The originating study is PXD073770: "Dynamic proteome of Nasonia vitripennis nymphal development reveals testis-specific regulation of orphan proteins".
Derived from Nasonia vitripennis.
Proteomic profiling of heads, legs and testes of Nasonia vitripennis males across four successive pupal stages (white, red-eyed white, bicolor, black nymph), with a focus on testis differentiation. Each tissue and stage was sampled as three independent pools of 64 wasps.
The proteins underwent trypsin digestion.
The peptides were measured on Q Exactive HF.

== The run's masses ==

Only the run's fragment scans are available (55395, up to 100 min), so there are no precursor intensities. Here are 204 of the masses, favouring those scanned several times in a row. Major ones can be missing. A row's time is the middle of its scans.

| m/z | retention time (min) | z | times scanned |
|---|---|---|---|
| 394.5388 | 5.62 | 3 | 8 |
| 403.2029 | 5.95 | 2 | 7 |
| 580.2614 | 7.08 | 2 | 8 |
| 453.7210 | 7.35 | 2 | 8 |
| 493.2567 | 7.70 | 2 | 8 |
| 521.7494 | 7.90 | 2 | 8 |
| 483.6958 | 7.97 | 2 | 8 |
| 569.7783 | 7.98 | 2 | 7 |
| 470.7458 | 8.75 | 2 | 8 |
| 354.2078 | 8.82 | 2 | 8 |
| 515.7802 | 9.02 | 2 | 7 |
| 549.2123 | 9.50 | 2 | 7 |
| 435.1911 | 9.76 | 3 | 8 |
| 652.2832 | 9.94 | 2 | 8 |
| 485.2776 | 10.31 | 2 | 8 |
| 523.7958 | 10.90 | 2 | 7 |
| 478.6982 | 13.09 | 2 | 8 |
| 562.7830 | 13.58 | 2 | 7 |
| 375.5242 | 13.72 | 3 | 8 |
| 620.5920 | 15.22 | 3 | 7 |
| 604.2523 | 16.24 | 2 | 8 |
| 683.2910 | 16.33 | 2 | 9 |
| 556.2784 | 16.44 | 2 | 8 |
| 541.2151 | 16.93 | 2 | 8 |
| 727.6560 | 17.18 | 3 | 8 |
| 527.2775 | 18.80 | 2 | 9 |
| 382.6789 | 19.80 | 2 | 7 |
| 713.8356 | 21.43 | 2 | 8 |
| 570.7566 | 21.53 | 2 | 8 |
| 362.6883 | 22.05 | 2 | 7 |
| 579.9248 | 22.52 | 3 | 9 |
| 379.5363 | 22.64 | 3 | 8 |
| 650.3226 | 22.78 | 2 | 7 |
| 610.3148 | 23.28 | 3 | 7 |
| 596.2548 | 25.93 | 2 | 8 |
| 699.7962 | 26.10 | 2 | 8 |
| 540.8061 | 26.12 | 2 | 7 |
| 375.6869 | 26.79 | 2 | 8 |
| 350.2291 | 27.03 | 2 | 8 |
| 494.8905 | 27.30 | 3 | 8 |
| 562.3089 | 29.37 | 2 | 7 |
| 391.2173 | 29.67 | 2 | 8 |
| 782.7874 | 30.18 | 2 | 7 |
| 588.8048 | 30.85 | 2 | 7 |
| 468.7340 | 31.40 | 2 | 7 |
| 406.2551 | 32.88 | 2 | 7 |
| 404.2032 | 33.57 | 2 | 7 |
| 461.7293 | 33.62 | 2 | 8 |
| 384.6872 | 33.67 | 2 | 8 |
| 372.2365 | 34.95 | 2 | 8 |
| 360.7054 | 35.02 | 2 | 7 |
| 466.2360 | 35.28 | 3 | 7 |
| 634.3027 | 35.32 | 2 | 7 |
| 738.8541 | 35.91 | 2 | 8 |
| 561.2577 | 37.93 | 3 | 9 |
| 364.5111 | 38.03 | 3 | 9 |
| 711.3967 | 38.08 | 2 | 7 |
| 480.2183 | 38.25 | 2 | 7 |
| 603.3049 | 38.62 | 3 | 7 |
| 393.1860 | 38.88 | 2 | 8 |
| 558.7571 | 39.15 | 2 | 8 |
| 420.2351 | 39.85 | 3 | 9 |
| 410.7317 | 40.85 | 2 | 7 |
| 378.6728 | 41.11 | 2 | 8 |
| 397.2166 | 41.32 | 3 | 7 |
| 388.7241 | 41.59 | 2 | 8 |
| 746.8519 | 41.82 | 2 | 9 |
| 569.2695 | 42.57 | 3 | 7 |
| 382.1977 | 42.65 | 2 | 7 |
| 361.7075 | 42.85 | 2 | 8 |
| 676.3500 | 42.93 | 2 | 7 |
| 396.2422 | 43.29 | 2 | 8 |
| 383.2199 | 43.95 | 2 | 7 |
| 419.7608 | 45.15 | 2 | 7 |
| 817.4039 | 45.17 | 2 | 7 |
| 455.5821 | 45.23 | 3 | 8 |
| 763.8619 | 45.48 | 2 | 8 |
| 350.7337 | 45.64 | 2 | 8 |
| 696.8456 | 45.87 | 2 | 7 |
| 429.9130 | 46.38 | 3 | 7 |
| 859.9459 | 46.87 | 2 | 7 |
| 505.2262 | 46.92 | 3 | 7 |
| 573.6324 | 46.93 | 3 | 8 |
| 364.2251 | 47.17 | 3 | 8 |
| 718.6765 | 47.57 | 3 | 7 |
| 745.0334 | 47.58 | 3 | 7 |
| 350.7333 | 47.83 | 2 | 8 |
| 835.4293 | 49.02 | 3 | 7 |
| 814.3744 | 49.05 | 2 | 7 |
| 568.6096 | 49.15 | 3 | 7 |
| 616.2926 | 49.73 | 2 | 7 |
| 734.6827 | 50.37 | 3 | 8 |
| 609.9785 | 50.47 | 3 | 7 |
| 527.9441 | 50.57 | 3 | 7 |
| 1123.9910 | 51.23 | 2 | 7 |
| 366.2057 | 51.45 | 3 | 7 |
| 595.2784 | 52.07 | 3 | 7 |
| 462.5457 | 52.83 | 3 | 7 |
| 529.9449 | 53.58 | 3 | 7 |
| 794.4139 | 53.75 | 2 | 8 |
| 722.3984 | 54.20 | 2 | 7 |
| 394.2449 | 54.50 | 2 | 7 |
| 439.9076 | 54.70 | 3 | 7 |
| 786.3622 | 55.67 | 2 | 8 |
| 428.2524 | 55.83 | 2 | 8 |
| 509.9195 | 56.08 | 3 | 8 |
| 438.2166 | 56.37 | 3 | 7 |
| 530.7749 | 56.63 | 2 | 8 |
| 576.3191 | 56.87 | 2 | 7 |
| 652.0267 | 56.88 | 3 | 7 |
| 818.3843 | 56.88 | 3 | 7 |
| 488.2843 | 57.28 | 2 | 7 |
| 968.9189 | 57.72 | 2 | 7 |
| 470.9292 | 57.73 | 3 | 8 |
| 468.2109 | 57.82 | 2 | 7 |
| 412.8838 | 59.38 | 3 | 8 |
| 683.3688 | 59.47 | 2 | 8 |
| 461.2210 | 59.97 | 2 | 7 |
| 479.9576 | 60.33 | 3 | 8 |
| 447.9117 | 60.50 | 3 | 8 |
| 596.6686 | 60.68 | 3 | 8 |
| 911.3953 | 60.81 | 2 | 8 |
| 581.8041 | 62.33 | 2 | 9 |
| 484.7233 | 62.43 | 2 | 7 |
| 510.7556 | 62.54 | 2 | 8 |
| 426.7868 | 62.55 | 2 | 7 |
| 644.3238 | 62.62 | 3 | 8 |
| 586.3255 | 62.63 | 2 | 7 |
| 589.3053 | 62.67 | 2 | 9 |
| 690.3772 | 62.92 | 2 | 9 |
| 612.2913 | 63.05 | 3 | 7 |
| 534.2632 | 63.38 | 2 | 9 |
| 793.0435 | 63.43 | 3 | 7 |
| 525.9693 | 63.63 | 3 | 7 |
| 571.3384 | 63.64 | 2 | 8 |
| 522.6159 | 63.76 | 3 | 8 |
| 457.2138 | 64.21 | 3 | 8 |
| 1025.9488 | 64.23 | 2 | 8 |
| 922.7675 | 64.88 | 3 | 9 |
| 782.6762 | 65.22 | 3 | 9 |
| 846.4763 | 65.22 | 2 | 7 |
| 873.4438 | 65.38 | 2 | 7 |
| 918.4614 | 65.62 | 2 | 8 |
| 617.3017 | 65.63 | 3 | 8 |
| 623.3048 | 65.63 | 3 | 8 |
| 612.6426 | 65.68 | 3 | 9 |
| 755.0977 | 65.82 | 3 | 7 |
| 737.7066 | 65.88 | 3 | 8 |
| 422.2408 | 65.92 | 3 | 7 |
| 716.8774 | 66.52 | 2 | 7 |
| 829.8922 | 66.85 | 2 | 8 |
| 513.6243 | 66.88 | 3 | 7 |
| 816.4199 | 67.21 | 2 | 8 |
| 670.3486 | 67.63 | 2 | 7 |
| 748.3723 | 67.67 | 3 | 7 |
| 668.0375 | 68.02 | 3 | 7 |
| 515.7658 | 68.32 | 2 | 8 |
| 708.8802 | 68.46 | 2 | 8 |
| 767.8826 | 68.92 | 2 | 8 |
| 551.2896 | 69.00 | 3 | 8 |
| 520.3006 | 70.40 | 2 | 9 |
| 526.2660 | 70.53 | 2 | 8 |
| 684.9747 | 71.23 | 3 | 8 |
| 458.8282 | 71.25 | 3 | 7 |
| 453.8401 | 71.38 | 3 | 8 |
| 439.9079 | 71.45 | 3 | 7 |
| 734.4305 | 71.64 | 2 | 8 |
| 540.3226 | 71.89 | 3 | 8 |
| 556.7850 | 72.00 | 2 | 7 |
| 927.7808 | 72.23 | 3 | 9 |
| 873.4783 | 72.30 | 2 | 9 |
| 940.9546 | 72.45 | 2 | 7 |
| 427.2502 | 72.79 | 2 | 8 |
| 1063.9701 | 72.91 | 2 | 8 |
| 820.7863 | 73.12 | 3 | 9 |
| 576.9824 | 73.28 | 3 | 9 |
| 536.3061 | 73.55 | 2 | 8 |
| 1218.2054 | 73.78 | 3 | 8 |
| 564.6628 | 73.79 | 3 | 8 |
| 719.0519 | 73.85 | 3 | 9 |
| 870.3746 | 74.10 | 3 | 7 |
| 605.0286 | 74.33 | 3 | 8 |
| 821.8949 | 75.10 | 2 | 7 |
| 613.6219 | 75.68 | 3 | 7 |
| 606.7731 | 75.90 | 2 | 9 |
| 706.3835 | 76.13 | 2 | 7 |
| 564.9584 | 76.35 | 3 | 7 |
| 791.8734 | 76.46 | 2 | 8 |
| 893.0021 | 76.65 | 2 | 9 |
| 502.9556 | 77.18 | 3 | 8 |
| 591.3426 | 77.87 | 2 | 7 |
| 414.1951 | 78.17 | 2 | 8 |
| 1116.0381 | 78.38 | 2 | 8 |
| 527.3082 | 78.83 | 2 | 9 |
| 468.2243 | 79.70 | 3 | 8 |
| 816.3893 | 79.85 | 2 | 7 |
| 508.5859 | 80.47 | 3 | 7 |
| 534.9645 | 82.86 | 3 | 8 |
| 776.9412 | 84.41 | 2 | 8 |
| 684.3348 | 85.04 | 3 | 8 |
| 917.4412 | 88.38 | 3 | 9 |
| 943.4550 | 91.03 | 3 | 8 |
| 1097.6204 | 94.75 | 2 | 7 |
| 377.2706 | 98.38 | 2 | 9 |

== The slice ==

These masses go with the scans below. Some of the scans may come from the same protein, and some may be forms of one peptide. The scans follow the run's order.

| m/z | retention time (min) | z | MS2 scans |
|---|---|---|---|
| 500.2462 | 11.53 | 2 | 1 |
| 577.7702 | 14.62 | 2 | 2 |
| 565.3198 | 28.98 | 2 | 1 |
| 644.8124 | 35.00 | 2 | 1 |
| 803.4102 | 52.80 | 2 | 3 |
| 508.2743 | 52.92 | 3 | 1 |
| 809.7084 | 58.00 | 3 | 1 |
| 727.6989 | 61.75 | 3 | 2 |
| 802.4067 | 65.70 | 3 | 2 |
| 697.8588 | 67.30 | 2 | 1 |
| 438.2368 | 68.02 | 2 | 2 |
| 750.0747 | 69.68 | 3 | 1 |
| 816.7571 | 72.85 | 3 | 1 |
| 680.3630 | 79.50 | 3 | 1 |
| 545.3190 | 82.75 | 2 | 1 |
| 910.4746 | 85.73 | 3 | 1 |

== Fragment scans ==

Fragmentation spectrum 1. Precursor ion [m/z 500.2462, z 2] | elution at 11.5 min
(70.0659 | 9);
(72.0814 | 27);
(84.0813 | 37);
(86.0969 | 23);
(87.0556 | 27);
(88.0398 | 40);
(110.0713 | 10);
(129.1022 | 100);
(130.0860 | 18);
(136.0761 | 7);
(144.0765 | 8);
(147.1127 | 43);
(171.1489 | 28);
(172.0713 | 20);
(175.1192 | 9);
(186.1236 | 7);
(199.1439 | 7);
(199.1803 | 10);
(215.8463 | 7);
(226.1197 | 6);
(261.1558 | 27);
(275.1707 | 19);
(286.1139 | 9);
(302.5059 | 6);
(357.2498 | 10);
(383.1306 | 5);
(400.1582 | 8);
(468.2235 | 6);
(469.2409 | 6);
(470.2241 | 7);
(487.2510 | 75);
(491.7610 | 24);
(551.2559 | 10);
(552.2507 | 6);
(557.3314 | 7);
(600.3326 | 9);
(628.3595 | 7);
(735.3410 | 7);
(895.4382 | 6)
Candidate: NGNNLPENK, 0.99
Fragment annotation:
  147.11 y(1)
  261.16 y(2)
  487.25 y(4)
  600.33 y(5)
  172.07 b(2)
  286.11 b(3)
  400.16 b(4)
  129.10 y(1)-H2O
  130.09 y(1)-NH3
  469.24 y(4)-H2O
  470.22 y(4)-NH3
  383.13 b(4)-NH3
  87.06 a(1)
  144.08 a(2)
  70.07 imm P
  84.08 imm K-NH3
  86.10 imm L/I

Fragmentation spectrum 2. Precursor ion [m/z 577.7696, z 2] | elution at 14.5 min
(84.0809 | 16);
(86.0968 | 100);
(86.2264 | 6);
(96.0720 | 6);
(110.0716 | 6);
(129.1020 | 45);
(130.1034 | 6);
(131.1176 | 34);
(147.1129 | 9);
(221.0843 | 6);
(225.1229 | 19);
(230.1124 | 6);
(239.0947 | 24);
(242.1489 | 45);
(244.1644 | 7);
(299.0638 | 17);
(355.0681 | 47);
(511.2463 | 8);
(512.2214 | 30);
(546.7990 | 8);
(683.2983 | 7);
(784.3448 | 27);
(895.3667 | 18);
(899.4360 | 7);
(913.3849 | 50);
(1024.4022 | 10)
Candidate: IQETGDNYSK, 0.99
Fragment annotation:
  147.11 y(1)
  511.25 y(4)
  683.30 y(6)
  784.34 y(7)
  913.38 y(8)
  242.15 b(2)
  129.10 y(1)-H2O
  895.37 y(8)-H2O
  512.22 y(9)-H2O++
  225.12 b(2)-NH3
  84.08 imm K-NH3
  86.10 imm L/I
  130.10 y(1)-H2O 13C

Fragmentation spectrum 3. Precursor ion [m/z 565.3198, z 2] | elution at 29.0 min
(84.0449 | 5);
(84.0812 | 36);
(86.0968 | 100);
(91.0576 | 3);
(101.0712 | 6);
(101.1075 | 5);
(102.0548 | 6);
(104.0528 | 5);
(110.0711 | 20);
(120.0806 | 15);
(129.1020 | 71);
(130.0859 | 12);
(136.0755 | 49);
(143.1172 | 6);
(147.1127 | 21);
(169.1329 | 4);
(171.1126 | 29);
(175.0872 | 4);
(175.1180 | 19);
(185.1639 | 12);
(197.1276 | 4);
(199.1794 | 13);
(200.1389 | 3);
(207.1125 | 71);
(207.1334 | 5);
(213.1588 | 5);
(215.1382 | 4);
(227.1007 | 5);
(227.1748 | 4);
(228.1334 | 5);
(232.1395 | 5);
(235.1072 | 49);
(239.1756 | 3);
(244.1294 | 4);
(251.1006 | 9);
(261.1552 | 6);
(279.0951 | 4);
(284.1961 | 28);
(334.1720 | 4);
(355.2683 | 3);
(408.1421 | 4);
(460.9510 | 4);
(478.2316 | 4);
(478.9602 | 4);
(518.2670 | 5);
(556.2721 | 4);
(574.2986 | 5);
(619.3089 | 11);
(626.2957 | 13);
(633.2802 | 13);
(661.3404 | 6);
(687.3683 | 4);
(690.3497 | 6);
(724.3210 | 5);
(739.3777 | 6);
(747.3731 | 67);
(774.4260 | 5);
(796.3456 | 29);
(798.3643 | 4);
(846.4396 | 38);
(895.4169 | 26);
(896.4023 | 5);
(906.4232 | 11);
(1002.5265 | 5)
Candidate: VAIVGATGQTGR, 0.99
Fragment annotation:
  175.12 y(1)
  232.14 y(2)
  518.27 y(5)
  619.31 y(6)
  690.35 y(7)
  747.37 y(8)
  846.44 y(9)
  171.11 b(2)
  284.20 b(3)
  143.12 a(2)
  228.13 int VGA
  84.04 imm Q-NH3
  86.10 imm L/I
  101.07 imm Q
Probable second peptide in the scan: SFVYNEENK (2+, m/z 565.26): y(1) 147.11, b(2) 235.11, y(2) 261.16, b(3) 334.17, y(5) 633.28, y(6) 796.35, y(7) 895.42

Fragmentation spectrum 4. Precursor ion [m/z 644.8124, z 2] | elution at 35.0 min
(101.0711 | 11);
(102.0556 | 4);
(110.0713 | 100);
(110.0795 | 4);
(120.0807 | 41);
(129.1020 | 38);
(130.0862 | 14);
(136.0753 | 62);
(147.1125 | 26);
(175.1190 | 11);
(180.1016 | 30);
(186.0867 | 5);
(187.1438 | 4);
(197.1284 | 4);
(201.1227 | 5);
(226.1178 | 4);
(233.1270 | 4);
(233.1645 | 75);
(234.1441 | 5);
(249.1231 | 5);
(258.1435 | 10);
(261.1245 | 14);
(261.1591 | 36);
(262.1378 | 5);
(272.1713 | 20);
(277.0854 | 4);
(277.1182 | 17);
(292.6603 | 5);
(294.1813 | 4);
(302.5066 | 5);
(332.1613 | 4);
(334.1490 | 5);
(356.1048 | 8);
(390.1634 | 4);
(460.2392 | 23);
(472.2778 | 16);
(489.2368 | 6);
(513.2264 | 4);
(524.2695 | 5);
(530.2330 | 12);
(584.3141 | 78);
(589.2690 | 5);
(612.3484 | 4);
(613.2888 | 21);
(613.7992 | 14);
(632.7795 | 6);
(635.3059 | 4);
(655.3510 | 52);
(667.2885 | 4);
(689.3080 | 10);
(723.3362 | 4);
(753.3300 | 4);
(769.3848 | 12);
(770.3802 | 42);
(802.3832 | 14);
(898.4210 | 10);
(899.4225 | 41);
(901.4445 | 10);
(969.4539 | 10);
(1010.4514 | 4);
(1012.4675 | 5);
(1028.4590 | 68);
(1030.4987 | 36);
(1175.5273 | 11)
Candidate: IFEEDAPSQPR, 0.99
Fragment annotation:
  175.12 y(1)
  272.17 y(2)
  584.31 y(5)
  292.66 y(5)++
  655.35 y(6)
  770.38 y(7)
  899.42 y(8)
  1028.46 y(9)
  1175.53 y(10)
  261.16 b(2)
  1010.45 y(9)-H2O
  233.16 a(2)
  226.12 int QP
  249.12 int FE-CO
  277.12 int FE
  101.07 imm Q
  102.06 imm E
  120.08 imm F

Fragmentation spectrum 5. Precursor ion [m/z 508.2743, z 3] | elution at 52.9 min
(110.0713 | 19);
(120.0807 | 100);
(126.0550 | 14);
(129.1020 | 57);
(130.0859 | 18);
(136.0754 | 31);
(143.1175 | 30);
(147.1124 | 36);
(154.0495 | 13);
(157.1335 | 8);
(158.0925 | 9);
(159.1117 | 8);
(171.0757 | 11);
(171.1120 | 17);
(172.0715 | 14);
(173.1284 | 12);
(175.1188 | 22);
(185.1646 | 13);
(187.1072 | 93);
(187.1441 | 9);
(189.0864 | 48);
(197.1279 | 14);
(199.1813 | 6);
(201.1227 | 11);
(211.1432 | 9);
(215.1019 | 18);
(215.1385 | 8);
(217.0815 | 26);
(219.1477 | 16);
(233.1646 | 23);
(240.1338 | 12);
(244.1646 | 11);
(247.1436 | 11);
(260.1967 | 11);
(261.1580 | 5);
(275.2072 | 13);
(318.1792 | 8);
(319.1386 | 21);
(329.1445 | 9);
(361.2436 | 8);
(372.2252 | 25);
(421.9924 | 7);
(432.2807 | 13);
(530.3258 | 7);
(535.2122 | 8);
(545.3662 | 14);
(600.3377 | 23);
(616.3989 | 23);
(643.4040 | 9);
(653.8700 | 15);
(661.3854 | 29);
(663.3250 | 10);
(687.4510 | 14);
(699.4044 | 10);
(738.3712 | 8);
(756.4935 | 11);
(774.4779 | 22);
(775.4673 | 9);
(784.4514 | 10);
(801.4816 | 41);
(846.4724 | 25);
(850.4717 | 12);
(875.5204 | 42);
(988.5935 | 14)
Candidate: SEGNFLTLSEAVKK, 0.99
Fragment annotation:
  147.11 y(1)
  275.21 y(2)
  661.39 y(6)
  774.48 y(7)
  875.52 y(8)
  988.59 y(9)
  653.87 y(12)++
  217.08 b(2)
  535.21 b(5)
  129.10 y(1)-H2O
  130.09 y(1)-NH3
  189.09 a(2)
  319.14 int GNF
  120.08 imm F
Probable second peptide in the scan: AVFVIDPQK (2+, m/z 508.79): b(2) 171.11, b(3) 318.18, y(3) 372.23, y(5) 600.34, y(6) 699.40, y(7) 846.47

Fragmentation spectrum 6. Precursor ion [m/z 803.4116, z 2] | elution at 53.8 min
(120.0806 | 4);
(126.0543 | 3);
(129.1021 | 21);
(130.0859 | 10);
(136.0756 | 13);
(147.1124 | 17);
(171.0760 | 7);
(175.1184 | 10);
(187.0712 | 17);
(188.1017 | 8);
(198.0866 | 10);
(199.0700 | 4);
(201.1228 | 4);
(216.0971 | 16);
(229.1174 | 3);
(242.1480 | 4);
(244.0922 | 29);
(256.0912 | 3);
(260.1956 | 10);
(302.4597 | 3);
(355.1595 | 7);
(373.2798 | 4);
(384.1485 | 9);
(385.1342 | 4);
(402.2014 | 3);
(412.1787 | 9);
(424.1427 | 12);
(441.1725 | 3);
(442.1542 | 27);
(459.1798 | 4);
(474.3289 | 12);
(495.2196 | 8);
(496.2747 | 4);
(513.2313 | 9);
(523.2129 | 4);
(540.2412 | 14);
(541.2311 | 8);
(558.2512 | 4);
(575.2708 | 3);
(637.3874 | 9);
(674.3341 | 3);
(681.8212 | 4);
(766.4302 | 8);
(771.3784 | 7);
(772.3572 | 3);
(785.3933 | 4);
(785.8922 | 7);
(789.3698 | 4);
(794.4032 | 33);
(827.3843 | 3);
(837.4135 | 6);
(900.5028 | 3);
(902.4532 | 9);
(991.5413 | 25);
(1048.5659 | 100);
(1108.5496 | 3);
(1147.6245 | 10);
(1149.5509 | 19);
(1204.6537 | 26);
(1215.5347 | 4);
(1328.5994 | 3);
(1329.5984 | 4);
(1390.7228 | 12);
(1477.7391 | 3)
Candidate: QSGEGVGPQEYTLIK, 0.99
Fragment annotation:
  147.11 y(1)
  260.20 y(2)
  373.28 y(3)
  474.33 y(4)
  637.39 y(5)
  766.43 y(6)
  991.54 y(8)
  496.27 y(8)++
  1048.57 y(9)
  1147.62 y(10)
  1204.65 y(11)
  1390.72 y(13)
  1477.74 y(14)
  216.10 b(2)
  459.18 b(5)
  558.25 b(6)
  129.10 y(1)-H2O
  130.09 y(1)-NH3
  198.09 b(2)-H2O
  199.07 b(2)-NH3
  256.09 b(3)-NH3
  384.15 b(4)-H2O
  385.13 b(4)-NH3
  441.17 b(5)-H2O
  442.15 b(5)-NH3
  540.24 b(6)-H2O
  541.23 b(6)-NH3
  1215.53 b(12)-H2O
  1328.60 b(13)-H2O
  1329.60 b(13)-NH3
  188.10 a(2)
  794.40 prec-H2O++
  187.07 int GE
  244.09 int GEG
  355.16 int PQE
  412.18 int GPQE
  136.08 imm Y

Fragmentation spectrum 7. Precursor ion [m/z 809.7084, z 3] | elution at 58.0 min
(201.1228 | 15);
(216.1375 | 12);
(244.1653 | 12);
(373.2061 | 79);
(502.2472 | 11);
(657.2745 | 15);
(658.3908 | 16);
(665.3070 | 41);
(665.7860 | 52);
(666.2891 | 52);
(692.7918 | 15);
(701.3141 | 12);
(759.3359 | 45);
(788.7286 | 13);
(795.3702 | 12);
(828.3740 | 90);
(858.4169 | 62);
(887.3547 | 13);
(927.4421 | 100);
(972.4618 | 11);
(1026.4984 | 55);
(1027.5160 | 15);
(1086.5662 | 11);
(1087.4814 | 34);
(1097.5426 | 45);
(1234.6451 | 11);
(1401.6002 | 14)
Candidate: NIRDEMVNDNEAVVYYEPEK, 0.99
Fragment annotation:
  373.21 y(3)
  502.25 y(4)
  665.31 y(5)
  828.37 y(6)
  927.44 y(7)
  1026.50 y(8)
  1097.54 y(9)
  759.34 b(6)
  858.42 b(7)
  972.46 b(8)
  1087.48 b(9)
  665.79 b(11)++
  1401.60 b(12)
  701.31 b(12)++
  657.27 b(11)-NH3++
  692.79 b(12)-NH3++
  666.29 b(11)++ 13C

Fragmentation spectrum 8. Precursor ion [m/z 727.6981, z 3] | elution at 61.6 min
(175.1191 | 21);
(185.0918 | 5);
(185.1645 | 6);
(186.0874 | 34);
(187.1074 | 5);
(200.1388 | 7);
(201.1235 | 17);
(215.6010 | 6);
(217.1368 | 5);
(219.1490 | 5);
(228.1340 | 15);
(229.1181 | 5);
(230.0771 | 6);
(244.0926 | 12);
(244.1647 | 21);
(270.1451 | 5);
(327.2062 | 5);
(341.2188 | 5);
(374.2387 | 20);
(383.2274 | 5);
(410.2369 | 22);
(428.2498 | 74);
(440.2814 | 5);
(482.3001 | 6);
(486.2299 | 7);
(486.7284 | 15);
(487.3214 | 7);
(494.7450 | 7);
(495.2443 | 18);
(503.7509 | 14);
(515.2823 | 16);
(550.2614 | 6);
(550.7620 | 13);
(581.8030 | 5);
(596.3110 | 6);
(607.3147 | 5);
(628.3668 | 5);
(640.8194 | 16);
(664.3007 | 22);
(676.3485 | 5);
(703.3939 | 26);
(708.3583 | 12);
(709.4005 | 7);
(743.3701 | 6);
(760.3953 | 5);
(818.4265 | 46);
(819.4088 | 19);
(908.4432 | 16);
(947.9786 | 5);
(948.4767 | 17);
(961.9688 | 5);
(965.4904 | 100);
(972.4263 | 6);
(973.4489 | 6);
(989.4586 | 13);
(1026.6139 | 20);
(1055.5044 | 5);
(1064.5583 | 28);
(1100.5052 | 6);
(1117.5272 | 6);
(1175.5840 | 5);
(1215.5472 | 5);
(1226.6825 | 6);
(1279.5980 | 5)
Candidate: QGKPTTFNDQVFDSEINLK, 0.99
Fragment annotation:
  374.24 y(3)
  487.32 y(4)
  244.16 y(4)++
  703.39 y(6)
  818.43 y(7)
  965.49 y(8)
  1064.56 y(9)
  186.09 b(2)
  760.40 b(7)
  989.46 b(9)
  495.24 b(9)++
  1117.53 b(10)
  948.48 y(8)-NH3
  1175.58 y(10)-NH3
  596.31 b(6)-NH3
  743.37 b(7)-NH3
  972.43 b(9)-NH3
  486.23 b(9)-H2O++
  486.73 b(9)-NH3++
  1100.51 b(10)-NH3
  550.26 b(10)-H2O++
  200.14 int QV-CO
  228.13 int QV
  230.08 int ND
  244.09 int DQ
  341.22 int INL
  428.25 int KPTT

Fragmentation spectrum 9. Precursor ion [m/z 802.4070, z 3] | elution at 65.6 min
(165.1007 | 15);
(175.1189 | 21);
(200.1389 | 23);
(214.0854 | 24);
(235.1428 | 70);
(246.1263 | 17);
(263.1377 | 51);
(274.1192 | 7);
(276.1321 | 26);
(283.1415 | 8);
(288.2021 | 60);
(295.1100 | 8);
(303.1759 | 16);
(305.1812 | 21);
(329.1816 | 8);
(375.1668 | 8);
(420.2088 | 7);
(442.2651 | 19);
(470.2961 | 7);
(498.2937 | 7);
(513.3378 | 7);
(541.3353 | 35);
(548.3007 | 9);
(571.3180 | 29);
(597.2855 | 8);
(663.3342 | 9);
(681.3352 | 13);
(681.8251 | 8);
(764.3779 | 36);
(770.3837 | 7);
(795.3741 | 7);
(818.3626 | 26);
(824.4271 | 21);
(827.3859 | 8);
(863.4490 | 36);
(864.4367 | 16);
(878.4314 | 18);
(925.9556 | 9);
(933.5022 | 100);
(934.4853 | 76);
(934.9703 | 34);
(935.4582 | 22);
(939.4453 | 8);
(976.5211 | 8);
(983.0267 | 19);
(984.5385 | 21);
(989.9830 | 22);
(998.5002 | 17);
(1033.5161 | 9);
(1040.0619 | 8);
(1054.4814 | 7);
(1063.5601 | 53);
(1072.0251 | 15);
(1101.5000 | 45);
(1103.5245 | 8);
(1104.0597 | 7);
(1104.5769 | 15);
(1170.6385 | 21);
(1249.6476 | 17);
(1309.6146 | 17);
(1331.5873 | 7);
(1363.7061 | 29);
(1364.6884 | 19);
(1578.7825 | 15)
Candidate: VYFQGYGNINSVSIVTDKDTGK, 0.99
Fragment annotation:
  305.18 y(3)
  420.21 y(4)
  548.30 y(5)
  663.33 y(6)
  764.38 y(7)
  863.45 y(8)
  976.52 y(9)
  1063.56 y(10)
  1249.65 y(12)
  1363.71 y(13)
  824.43 y(16)++
  934.49 y(18)++
  998.50 y(19)++
  1072.03 y(20)++
  263.14 b(2)
  925.96 y(18)-NH3++
  989.98 y(19)-NH3++
  235.14 a(2)
Probable second peptide in the scan: AKEIVPGDVVEVSVGDKIPADIR (3+, m/z 802.78): y(1) 175.12, b(2) 200.14, y(2) 288.20, b(3) 329.18, b(4) 442.27, b(5) 541.34, y(5) 571.32, y(9) 984.54, y(11) 1170.64

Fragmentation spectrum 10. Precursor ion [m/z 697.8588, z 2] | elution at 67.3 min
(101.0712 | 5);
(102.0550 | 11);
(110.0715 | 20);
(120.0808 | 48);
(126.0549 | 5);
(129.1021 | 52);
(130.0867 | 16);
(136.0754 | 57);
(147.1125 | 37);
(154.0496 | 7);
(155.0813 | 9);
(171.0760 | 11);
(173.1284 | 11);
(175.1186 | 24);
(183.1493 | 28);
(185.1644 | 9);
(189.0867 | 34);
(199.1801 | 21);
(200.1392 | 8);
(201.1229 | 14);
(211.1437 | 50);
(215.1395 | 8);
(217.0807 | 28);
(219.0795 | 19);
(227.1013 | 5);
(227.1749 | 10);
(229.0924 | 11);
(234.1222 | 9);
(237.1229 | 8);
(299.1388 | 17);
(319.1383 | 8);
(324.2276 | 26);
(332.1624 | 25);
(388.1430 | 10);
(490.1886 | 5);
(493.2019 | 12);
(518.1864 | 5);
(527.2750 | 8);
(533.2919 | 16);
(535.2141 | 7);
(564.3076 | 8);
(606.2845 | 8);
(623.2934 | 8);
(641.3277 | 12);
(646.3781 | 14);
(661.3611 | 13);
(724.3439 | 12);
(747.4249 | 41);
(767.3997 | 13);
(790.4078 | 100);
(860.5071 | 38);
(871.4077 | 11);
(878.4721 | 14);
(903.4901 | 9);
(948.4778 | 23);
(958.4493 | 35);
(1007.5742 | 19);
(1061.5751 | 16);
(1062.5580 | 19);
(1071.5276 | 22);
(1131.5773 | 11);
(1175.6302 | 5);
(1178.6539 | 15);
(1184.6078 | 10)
Against scan 5, the neutral mass is about 128.10 Da lighter. Shared peaks include scan 5's b(2), b(5) and y(1). Moved by the same mass: that scan's y(6) to 533.29 (y(5) here), y(7) to 646.38 (y(6) here), y(8) to 747.42 (y(7) here), y(9) to 860.51 (y(8) here).
Candidate: SEGNFLTLSEAVK, 0.99
Fragment annotation:
  147.11 y(1)
  533.29 y(5)
  646.38 y(6)
  747.42 y(7)
  860.51 y(8)
  1007.57 y(9)
  217.08 b(2)
  388.14 b(4)
  535.21 b(5)
  129.10 y(1)-H2O
  130.09 y(1)-NH3
  518.19 b(5)-NH3
  189.09 a(2)
  319.14 int GNF
  102.06 imm E
  120.08 imm F
Probable second peptide in the scan: M(ox)AIISAEPIEFR (2+, m/z 696.86): y(1) 175.12, b(2) 219.08, b(3) 332.16, y(5) 661.36, y(6) 790.41, y(8) 948.48

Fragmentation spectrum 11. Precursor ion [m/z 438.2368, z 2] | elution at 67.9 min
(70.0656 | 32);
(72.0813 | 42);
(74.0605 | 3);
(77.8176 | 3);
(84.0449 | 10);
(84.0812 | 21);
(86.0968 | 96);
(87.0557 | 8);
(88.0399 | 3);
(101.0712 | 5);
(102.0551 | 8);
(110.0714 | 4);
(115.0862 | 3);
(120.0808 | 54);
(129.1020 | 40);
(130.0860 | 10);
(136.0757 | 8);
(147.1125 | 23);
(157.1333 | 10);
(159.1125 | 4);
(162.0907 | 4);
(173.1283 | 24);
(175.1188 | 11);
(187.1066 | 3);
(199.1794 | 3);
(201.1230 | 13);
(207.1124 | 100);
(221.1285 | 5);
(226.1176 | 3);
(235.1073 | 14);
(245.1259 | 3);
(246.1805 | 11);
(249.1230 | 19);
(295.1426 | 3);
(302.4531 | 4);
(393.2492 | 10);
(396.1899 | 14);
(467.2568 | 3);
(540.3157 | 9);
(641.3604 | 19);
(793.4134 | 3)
Candidate: SFTFFVK, 0.99
Fragment annotation:
  147.11 y(1)
  246.18 y(2)
  393.25 y(3)
  540.32 y(4)
  641.36 y(5)
  235.11 b(2)
  129.10 y(1)-H2O
  130.09 y(1)-NH3
  207.11 a(2)
  221.13 int FT-CO
  249.12 int FT
  295.14 int FF
  396.19 int FTF
  72.08 imm V
  74.06 imm T
  84.08 imm K-NH3
  120.08 imm F

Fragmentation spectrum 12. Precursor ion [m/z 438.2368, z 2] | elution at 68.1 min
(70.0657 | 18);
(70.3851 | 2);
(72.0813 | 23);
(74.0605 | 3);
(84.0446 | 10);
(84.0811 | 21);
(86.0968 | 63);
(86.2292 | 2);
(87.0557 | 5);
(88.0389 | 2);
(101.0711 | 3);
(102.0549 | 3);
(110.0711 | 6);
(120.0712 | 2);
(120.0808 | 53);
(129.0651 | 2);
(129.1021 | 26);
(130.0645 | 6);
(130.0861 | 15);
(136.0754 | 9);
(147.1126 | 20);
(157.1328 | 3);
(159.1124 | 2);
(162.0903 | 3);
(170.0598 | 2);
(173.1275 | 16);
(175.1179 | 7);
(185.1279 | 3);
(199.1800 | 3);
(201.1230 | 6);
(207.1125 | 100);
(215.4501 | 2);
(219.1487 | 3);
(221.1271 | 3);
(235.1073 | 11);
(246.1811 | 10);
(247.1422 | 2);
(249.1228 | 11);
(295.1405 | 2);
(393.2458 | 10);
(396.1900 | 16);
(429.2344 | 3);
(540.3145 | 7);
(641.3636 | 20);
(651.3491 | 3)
The same precursor as scan 11 and at about the same time. Recurring here: scan 11's b(2), y(1), y(2), y(3), y(4) and y(5).
Candidate: SFTFFVK, 0.99
Fragment annotation:
  147.11 y(1)
  246.18 y(2)
  393.25 y(3)
  540.31 y(4)
  641.36 y(5)
  235.11 b(2)
  129.10 y(1)-H2O
  130.09 y(1)-NH3
  207.11 a(2)
  429.23 prec-H2O++
  219.15 int FV-CO
  221.13 int FT-CO
  247.14 int FV
  249.12 int FT
  396.19 int FTF
  72.08 imm V
  74.06 imm T
  84.08 imm K-NH3
  120.08 imm F

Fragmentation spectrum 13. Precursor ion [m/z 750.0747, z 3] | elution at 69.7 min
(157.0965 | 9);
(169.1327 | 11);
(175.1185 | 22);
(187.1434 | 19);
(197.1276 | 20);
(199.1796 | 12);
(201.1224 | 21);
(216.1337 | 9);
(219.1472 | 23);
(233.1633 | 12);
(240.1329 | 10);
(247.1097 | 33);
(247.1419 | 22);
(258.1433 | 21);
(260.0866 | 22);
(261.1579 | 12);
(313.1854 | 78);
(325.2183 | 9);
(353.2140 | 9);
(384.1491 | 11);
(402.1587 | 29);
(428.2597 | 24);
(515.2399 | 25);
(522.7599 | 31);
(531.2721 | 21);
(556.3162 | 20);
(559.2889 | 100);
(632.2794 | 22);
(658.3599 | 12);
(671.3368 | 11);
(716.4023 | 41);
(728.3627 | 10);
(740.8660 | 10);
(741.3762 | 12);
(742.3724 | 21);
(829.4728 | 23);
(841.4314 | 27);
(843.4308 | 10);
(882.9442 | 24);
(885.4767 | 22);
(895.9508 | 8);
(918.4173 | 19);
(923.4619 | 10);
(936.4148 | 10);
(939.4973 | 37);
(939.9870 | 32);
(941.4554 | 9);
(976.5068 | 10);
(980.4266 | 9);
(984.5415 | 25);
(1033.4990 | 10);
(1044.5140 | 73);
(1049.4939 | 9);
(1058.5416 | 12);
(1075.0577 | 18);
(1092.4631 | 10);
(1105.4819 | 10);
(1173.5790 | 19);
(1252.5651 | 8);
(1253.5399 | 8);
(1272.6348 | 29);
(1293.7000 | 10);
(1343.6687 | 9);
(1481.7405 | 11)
Candidate: VGTILGQVHAVDNDLGTNGLVR, 0.99
Fragment annotation:
  175.12 y(1)
  716.40 y(7)
  829.47 y(8)
  1058.54 y(10)
  1173.58 y(11)
  1272.63 y(12)
  1343.67 y(13)
  740.87 y(14)++
  882.94 y(17)++
  939.50 y(18)++
  1075.06 y(21)++
  157.10 b(2)
  258.14 b(3)
  240.13 b(3)-H2O
  353.21 b(4)-H2O

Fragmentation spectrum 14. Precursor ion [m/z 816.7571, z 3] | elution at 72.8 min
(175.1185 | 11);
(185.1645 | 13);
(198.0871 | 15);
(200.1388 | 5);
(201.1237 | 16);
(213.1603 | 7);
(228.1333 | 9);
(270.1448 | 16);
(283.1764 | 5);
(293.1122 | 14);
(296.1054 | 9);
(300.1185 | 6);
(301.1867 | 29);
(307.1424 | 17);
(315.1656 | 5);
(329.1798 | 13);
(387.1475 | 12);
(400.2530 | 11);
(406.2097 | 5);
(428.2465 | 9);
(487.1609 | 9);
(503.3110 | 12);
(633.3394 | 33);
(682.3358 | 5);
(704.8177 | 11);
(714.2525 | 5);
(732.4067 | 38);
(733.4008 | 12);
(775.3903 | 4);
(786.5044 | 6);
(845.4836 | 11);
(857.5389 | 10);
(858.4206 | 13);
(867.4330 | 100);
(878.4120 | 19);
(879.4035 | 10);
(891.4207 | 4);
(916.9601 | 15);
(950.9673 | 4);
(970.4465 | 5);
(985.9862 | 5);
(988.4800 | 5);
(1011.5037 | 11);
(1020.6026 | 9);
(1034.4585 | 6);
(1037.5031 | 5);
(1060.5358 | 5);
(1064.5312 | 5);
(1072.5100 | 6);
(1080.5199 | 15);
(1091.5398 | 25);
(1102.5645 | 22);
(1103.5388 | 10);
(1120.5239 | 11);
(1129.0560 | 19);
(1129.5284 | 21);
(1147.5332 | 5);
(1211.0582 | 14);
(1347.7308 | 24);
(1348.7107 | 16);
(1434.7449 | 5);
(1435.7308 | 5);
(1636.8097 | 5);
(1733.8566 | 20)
Candidate: GTGIVTSVPSDSPDDYAALVDLKK, 0.99
Fragment annotation:
  503.31 y(4)
  786.50 y(7)
  857.54 y(8)
  1020.60 y(9)
  1347.73 y(12)
  1434.74 y(13)
  775.39 y(14)++
  1636.81 y(15)
  1733.86 y(16)
  867.43 y(16)++
  916.96 y(17)++
  1060.54 y(20)++
  329.18 b(4)
  428.25 b(5)
  858.42 y(16)-H2O++
  198.09 b(3)-H2O
  301.19 a(4)
  400.25 a(5)
  300.12 int PSD
  387.15 int PSDS

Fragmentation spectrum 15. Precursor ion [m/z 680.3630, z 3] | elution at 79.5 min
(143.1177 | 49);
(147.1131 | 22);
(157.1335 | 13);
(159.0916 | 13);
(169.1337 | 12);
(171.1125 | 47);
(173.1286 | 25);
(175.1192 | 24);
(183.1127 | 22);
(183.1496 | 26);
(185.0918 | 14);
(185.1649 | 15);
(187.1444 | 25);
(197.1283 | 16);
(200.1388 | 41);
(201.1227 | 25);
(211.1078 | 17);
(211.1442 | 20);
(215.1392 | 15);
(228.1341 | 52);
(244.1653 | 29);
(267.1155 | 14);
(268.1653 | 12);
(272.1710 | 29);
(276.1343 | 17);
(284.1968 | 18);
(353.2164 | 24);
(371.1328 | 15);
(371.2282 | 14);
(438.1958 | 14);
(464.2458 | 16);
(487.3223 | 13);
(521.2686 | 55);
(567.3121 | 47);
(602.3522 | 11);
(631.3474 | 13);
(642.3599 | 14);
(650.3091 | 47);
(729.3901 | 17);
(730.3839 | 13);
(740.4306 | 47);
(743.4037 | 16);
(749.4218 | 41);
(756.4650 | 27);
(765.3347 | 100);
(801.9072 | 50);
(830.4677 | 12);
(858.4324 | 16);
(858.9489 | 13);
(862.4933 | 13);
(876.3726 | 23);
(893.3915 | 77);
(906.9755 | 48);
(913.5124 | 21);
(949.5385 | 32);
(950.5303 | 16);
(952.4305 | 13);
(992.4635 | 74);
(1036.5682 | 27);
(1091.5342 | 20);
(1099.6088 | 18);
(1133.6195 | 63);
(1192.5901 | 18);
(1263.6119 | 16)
Candidate: not identified
Several fragments fit a peptide of similar m/z: INPSSIFDIQVK (2+, m/z 680.88): y(1) 147.11, b(2) 228.13, y(4) 487.32, y(5) 602.35, y(6) 749.42, y(8) 949.54, y(9) 1036.57, y(10) 1133.62

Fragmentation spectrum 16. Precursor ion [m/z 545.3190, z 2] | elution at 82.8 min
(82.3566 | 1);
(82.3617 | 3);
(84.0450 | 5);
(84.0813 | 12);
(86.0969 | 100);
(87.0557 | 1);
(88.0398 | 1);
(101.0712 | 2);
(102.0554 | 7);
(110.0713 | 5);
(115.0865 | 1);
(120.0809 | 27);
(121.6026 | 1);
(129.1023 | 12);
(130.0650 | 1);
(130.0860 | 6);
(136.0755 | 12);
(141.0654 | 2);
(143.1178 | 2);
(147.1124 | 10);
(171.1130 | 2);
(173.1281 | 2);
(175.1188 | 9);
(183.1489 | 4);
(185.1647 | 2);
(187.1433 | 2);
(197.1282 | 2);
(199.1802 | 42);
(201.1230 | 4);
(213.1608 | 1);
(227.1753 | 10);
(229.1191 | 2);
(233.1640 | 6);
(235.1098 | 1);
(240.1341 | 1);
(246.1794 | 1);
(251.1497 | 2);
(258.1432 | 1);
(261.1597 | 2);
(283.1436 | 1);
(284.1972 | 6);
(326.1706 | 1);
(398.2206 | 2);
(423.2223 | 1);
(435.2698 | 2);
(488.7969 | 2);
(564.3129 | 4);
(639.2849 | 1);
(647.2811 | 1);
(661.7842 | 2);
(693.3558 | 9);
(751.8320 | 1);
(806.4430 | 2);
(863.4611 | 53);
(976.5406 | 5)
Candidate: IIGLEEIFR, 0.99
Fragment annotation:
  175.12 y(1)
  435.27 y(3)
  564.31 y(4)
  693.36 y(5)
  806.44 y(6)
  863.46 y(7)
  976.54 y(8)
  227.18 b(2)
  284.20 b(3)
  199.18 a(2)
  143.12 int IG-CO
  171.11 int IG
  233.16 int IF-CO
  261.16 int IF
  84.05 imm E-H2O
  86.10 imm L/I
  102.06 imm E
  120.08 imm F

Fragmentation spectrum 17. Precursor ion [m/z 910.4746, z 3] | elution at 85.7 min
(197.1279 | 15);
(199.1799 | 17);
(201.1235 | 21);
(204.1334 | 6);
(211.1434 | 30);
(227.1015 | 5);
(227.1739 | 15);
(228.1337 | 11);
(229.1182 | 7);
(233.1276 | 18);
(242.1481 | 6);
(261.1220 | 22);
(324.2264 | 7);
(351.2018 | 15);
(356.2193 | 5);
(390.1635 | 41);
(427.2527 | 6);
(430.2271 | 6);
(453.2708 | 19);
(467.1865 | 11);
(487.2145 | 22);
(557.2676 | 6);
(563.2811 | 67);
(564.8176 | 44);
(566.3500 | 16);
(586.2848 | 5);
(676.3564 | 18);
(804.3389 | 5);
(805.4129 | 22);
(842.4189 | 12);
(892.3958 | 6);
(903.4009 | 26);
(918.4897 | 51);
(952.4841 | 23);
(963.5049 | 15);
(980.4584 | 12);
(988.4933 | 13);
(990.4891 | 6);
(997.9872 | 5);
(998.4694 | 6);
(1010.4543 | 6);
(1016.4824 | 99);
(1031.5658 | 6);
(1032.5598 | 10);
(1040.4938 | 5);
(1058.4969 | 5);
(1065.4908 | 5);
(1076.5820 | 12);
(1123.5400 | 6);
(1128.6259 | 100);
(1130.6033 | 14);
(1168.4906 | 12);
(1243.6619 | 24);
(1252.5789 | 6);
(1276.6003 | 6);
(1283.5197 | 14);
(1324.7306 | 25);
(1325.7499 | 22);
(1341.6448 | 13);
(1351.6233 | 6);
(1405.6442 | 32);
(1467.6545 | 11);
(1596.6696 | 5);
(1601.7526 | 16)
Candidate: YGIADHM(ox)VLPYEPVPILEIPDFGK, 0.90
Fragment annotation:
  204.13 y(2)
  351.20 y(3)
  563.28 y(5)
  676.36 y(6)
  805.41 y(7)
  918.49 y(8)
  1031.57 y(9)
  1128.63 y(10)
  564.82 y(10)++
  1324.73 y(12)
  804.34 b(7)
  903.40 b(8)
  1016.48 b(9)
  557.27 b(10)++
  1276.60 b(11)
  1405.64 b(12)
  1601.75 b(14)
  952.48 b(9)-CH4SO
  998.47 b(9)-H2O
  1341.64 b(12)-CH4SO
  988.49 a(9)
  197.13 int PV
  199.18 int IL-CO
  211.14 int LP
  227.10 int EP
  227.17 int IL
  233.13 int PY-CO
  242.15 int GIA
  261.12 int PY
  324.23 int PIL
  356.22 int ILE
  390.16 int PYE
  453.27 int PILE
  487.21 int PYEP
  566.35 int PILEI
  586.28 int PYEPV

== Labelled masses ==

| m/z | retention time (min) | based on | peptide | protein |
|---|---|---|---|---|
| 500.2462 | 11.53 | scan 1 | NGNNLPENK | leucine--tRNA ligase (A0A7M7Q8K4) |
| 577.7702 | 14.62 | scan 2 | IQETGDNYSK | leucine--tRNA ligase (A0A7M7Q8K4) |
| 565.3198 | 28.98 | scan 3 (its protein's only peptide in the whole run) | VAIVGATGQTGR | Malate dehydrogenase, mitochondrial (A0A7M7T8T8) (rests on one peptide) |
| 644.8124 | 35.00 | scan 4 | IFEEDAPSQPR | leucine--tRNA ligase (A0A7M7Q8K4) |
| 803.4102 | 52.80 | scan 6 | QSGEGVGPQEYTLIK | leucine--tRNA ligase (A0A7M7Q8K4) |
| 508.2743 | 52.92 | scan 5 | SEGNFLTLSEAVKK | leucine--tRNA ligase (A0A7M7Q8K4) |
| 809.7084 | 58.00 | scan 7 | NIRDEMVNDNEAVVYYEPEK | leucine--tRNA ligase (A0A7M7Q8K4) |
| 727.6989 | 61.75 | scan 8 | QGKPTTFNDQVFDSEINLK | leucine--tRNA ligase (A0A7M7Q8K4) |
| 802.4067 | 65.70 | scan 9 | VYFQGYGNINSVSIVTDKDTGK | RRM domain-containing protein (A0A7M7PZM6) |
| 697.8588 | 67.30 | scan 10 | SEGNFLTLSEAVK | leucine--tRNA ligase (A0A7M7Q8K4) |
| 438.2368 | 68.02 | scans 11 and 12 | SFTFFVK | CHK kinase-like domain-containing protein (A0A7M7H813) |
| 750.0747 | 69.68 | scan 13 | VGTILGQVHAVDNDLGTNGLVR | Cadherin domain-containing protein (A0A7M7HEK1) |
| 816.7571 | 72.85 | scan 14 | GTGIVTSVPSDSPDDYAALVDLKK | leucine--tRNA ligase (A0A7M7Q8K4) |
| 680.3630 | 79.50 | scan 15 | unknown | - |
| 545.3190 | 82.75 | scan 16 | IIGLEEIFR | CHK kinase-like domain-containing protein (A0A7M7H813) |
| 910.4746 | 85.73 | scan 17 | YGIADHM(ox)VLPYEPVPILEIPDFGK | leucine--tRNA ligase (A0A7M7Q8K4) |

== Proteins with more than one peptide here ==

- Scans 1, 2, 4, 5, 6, 7, 8, 10, 14 and 17: 10 peptides of leucine--tRNA ligase (A0A7M7Q8K4). These scans cover residues 32-42, 255-269, 387-410, 418-441, 495-514, 725-738, 792-820 and 971-979 of its 1184 residues.
- Scans 11, 12 and 16: 2 peptides of CHK kinase-like domain-containing protein (103316873, A0A7M7H813). These scans cover residues 70-76 and 320-328 of its 405 residues.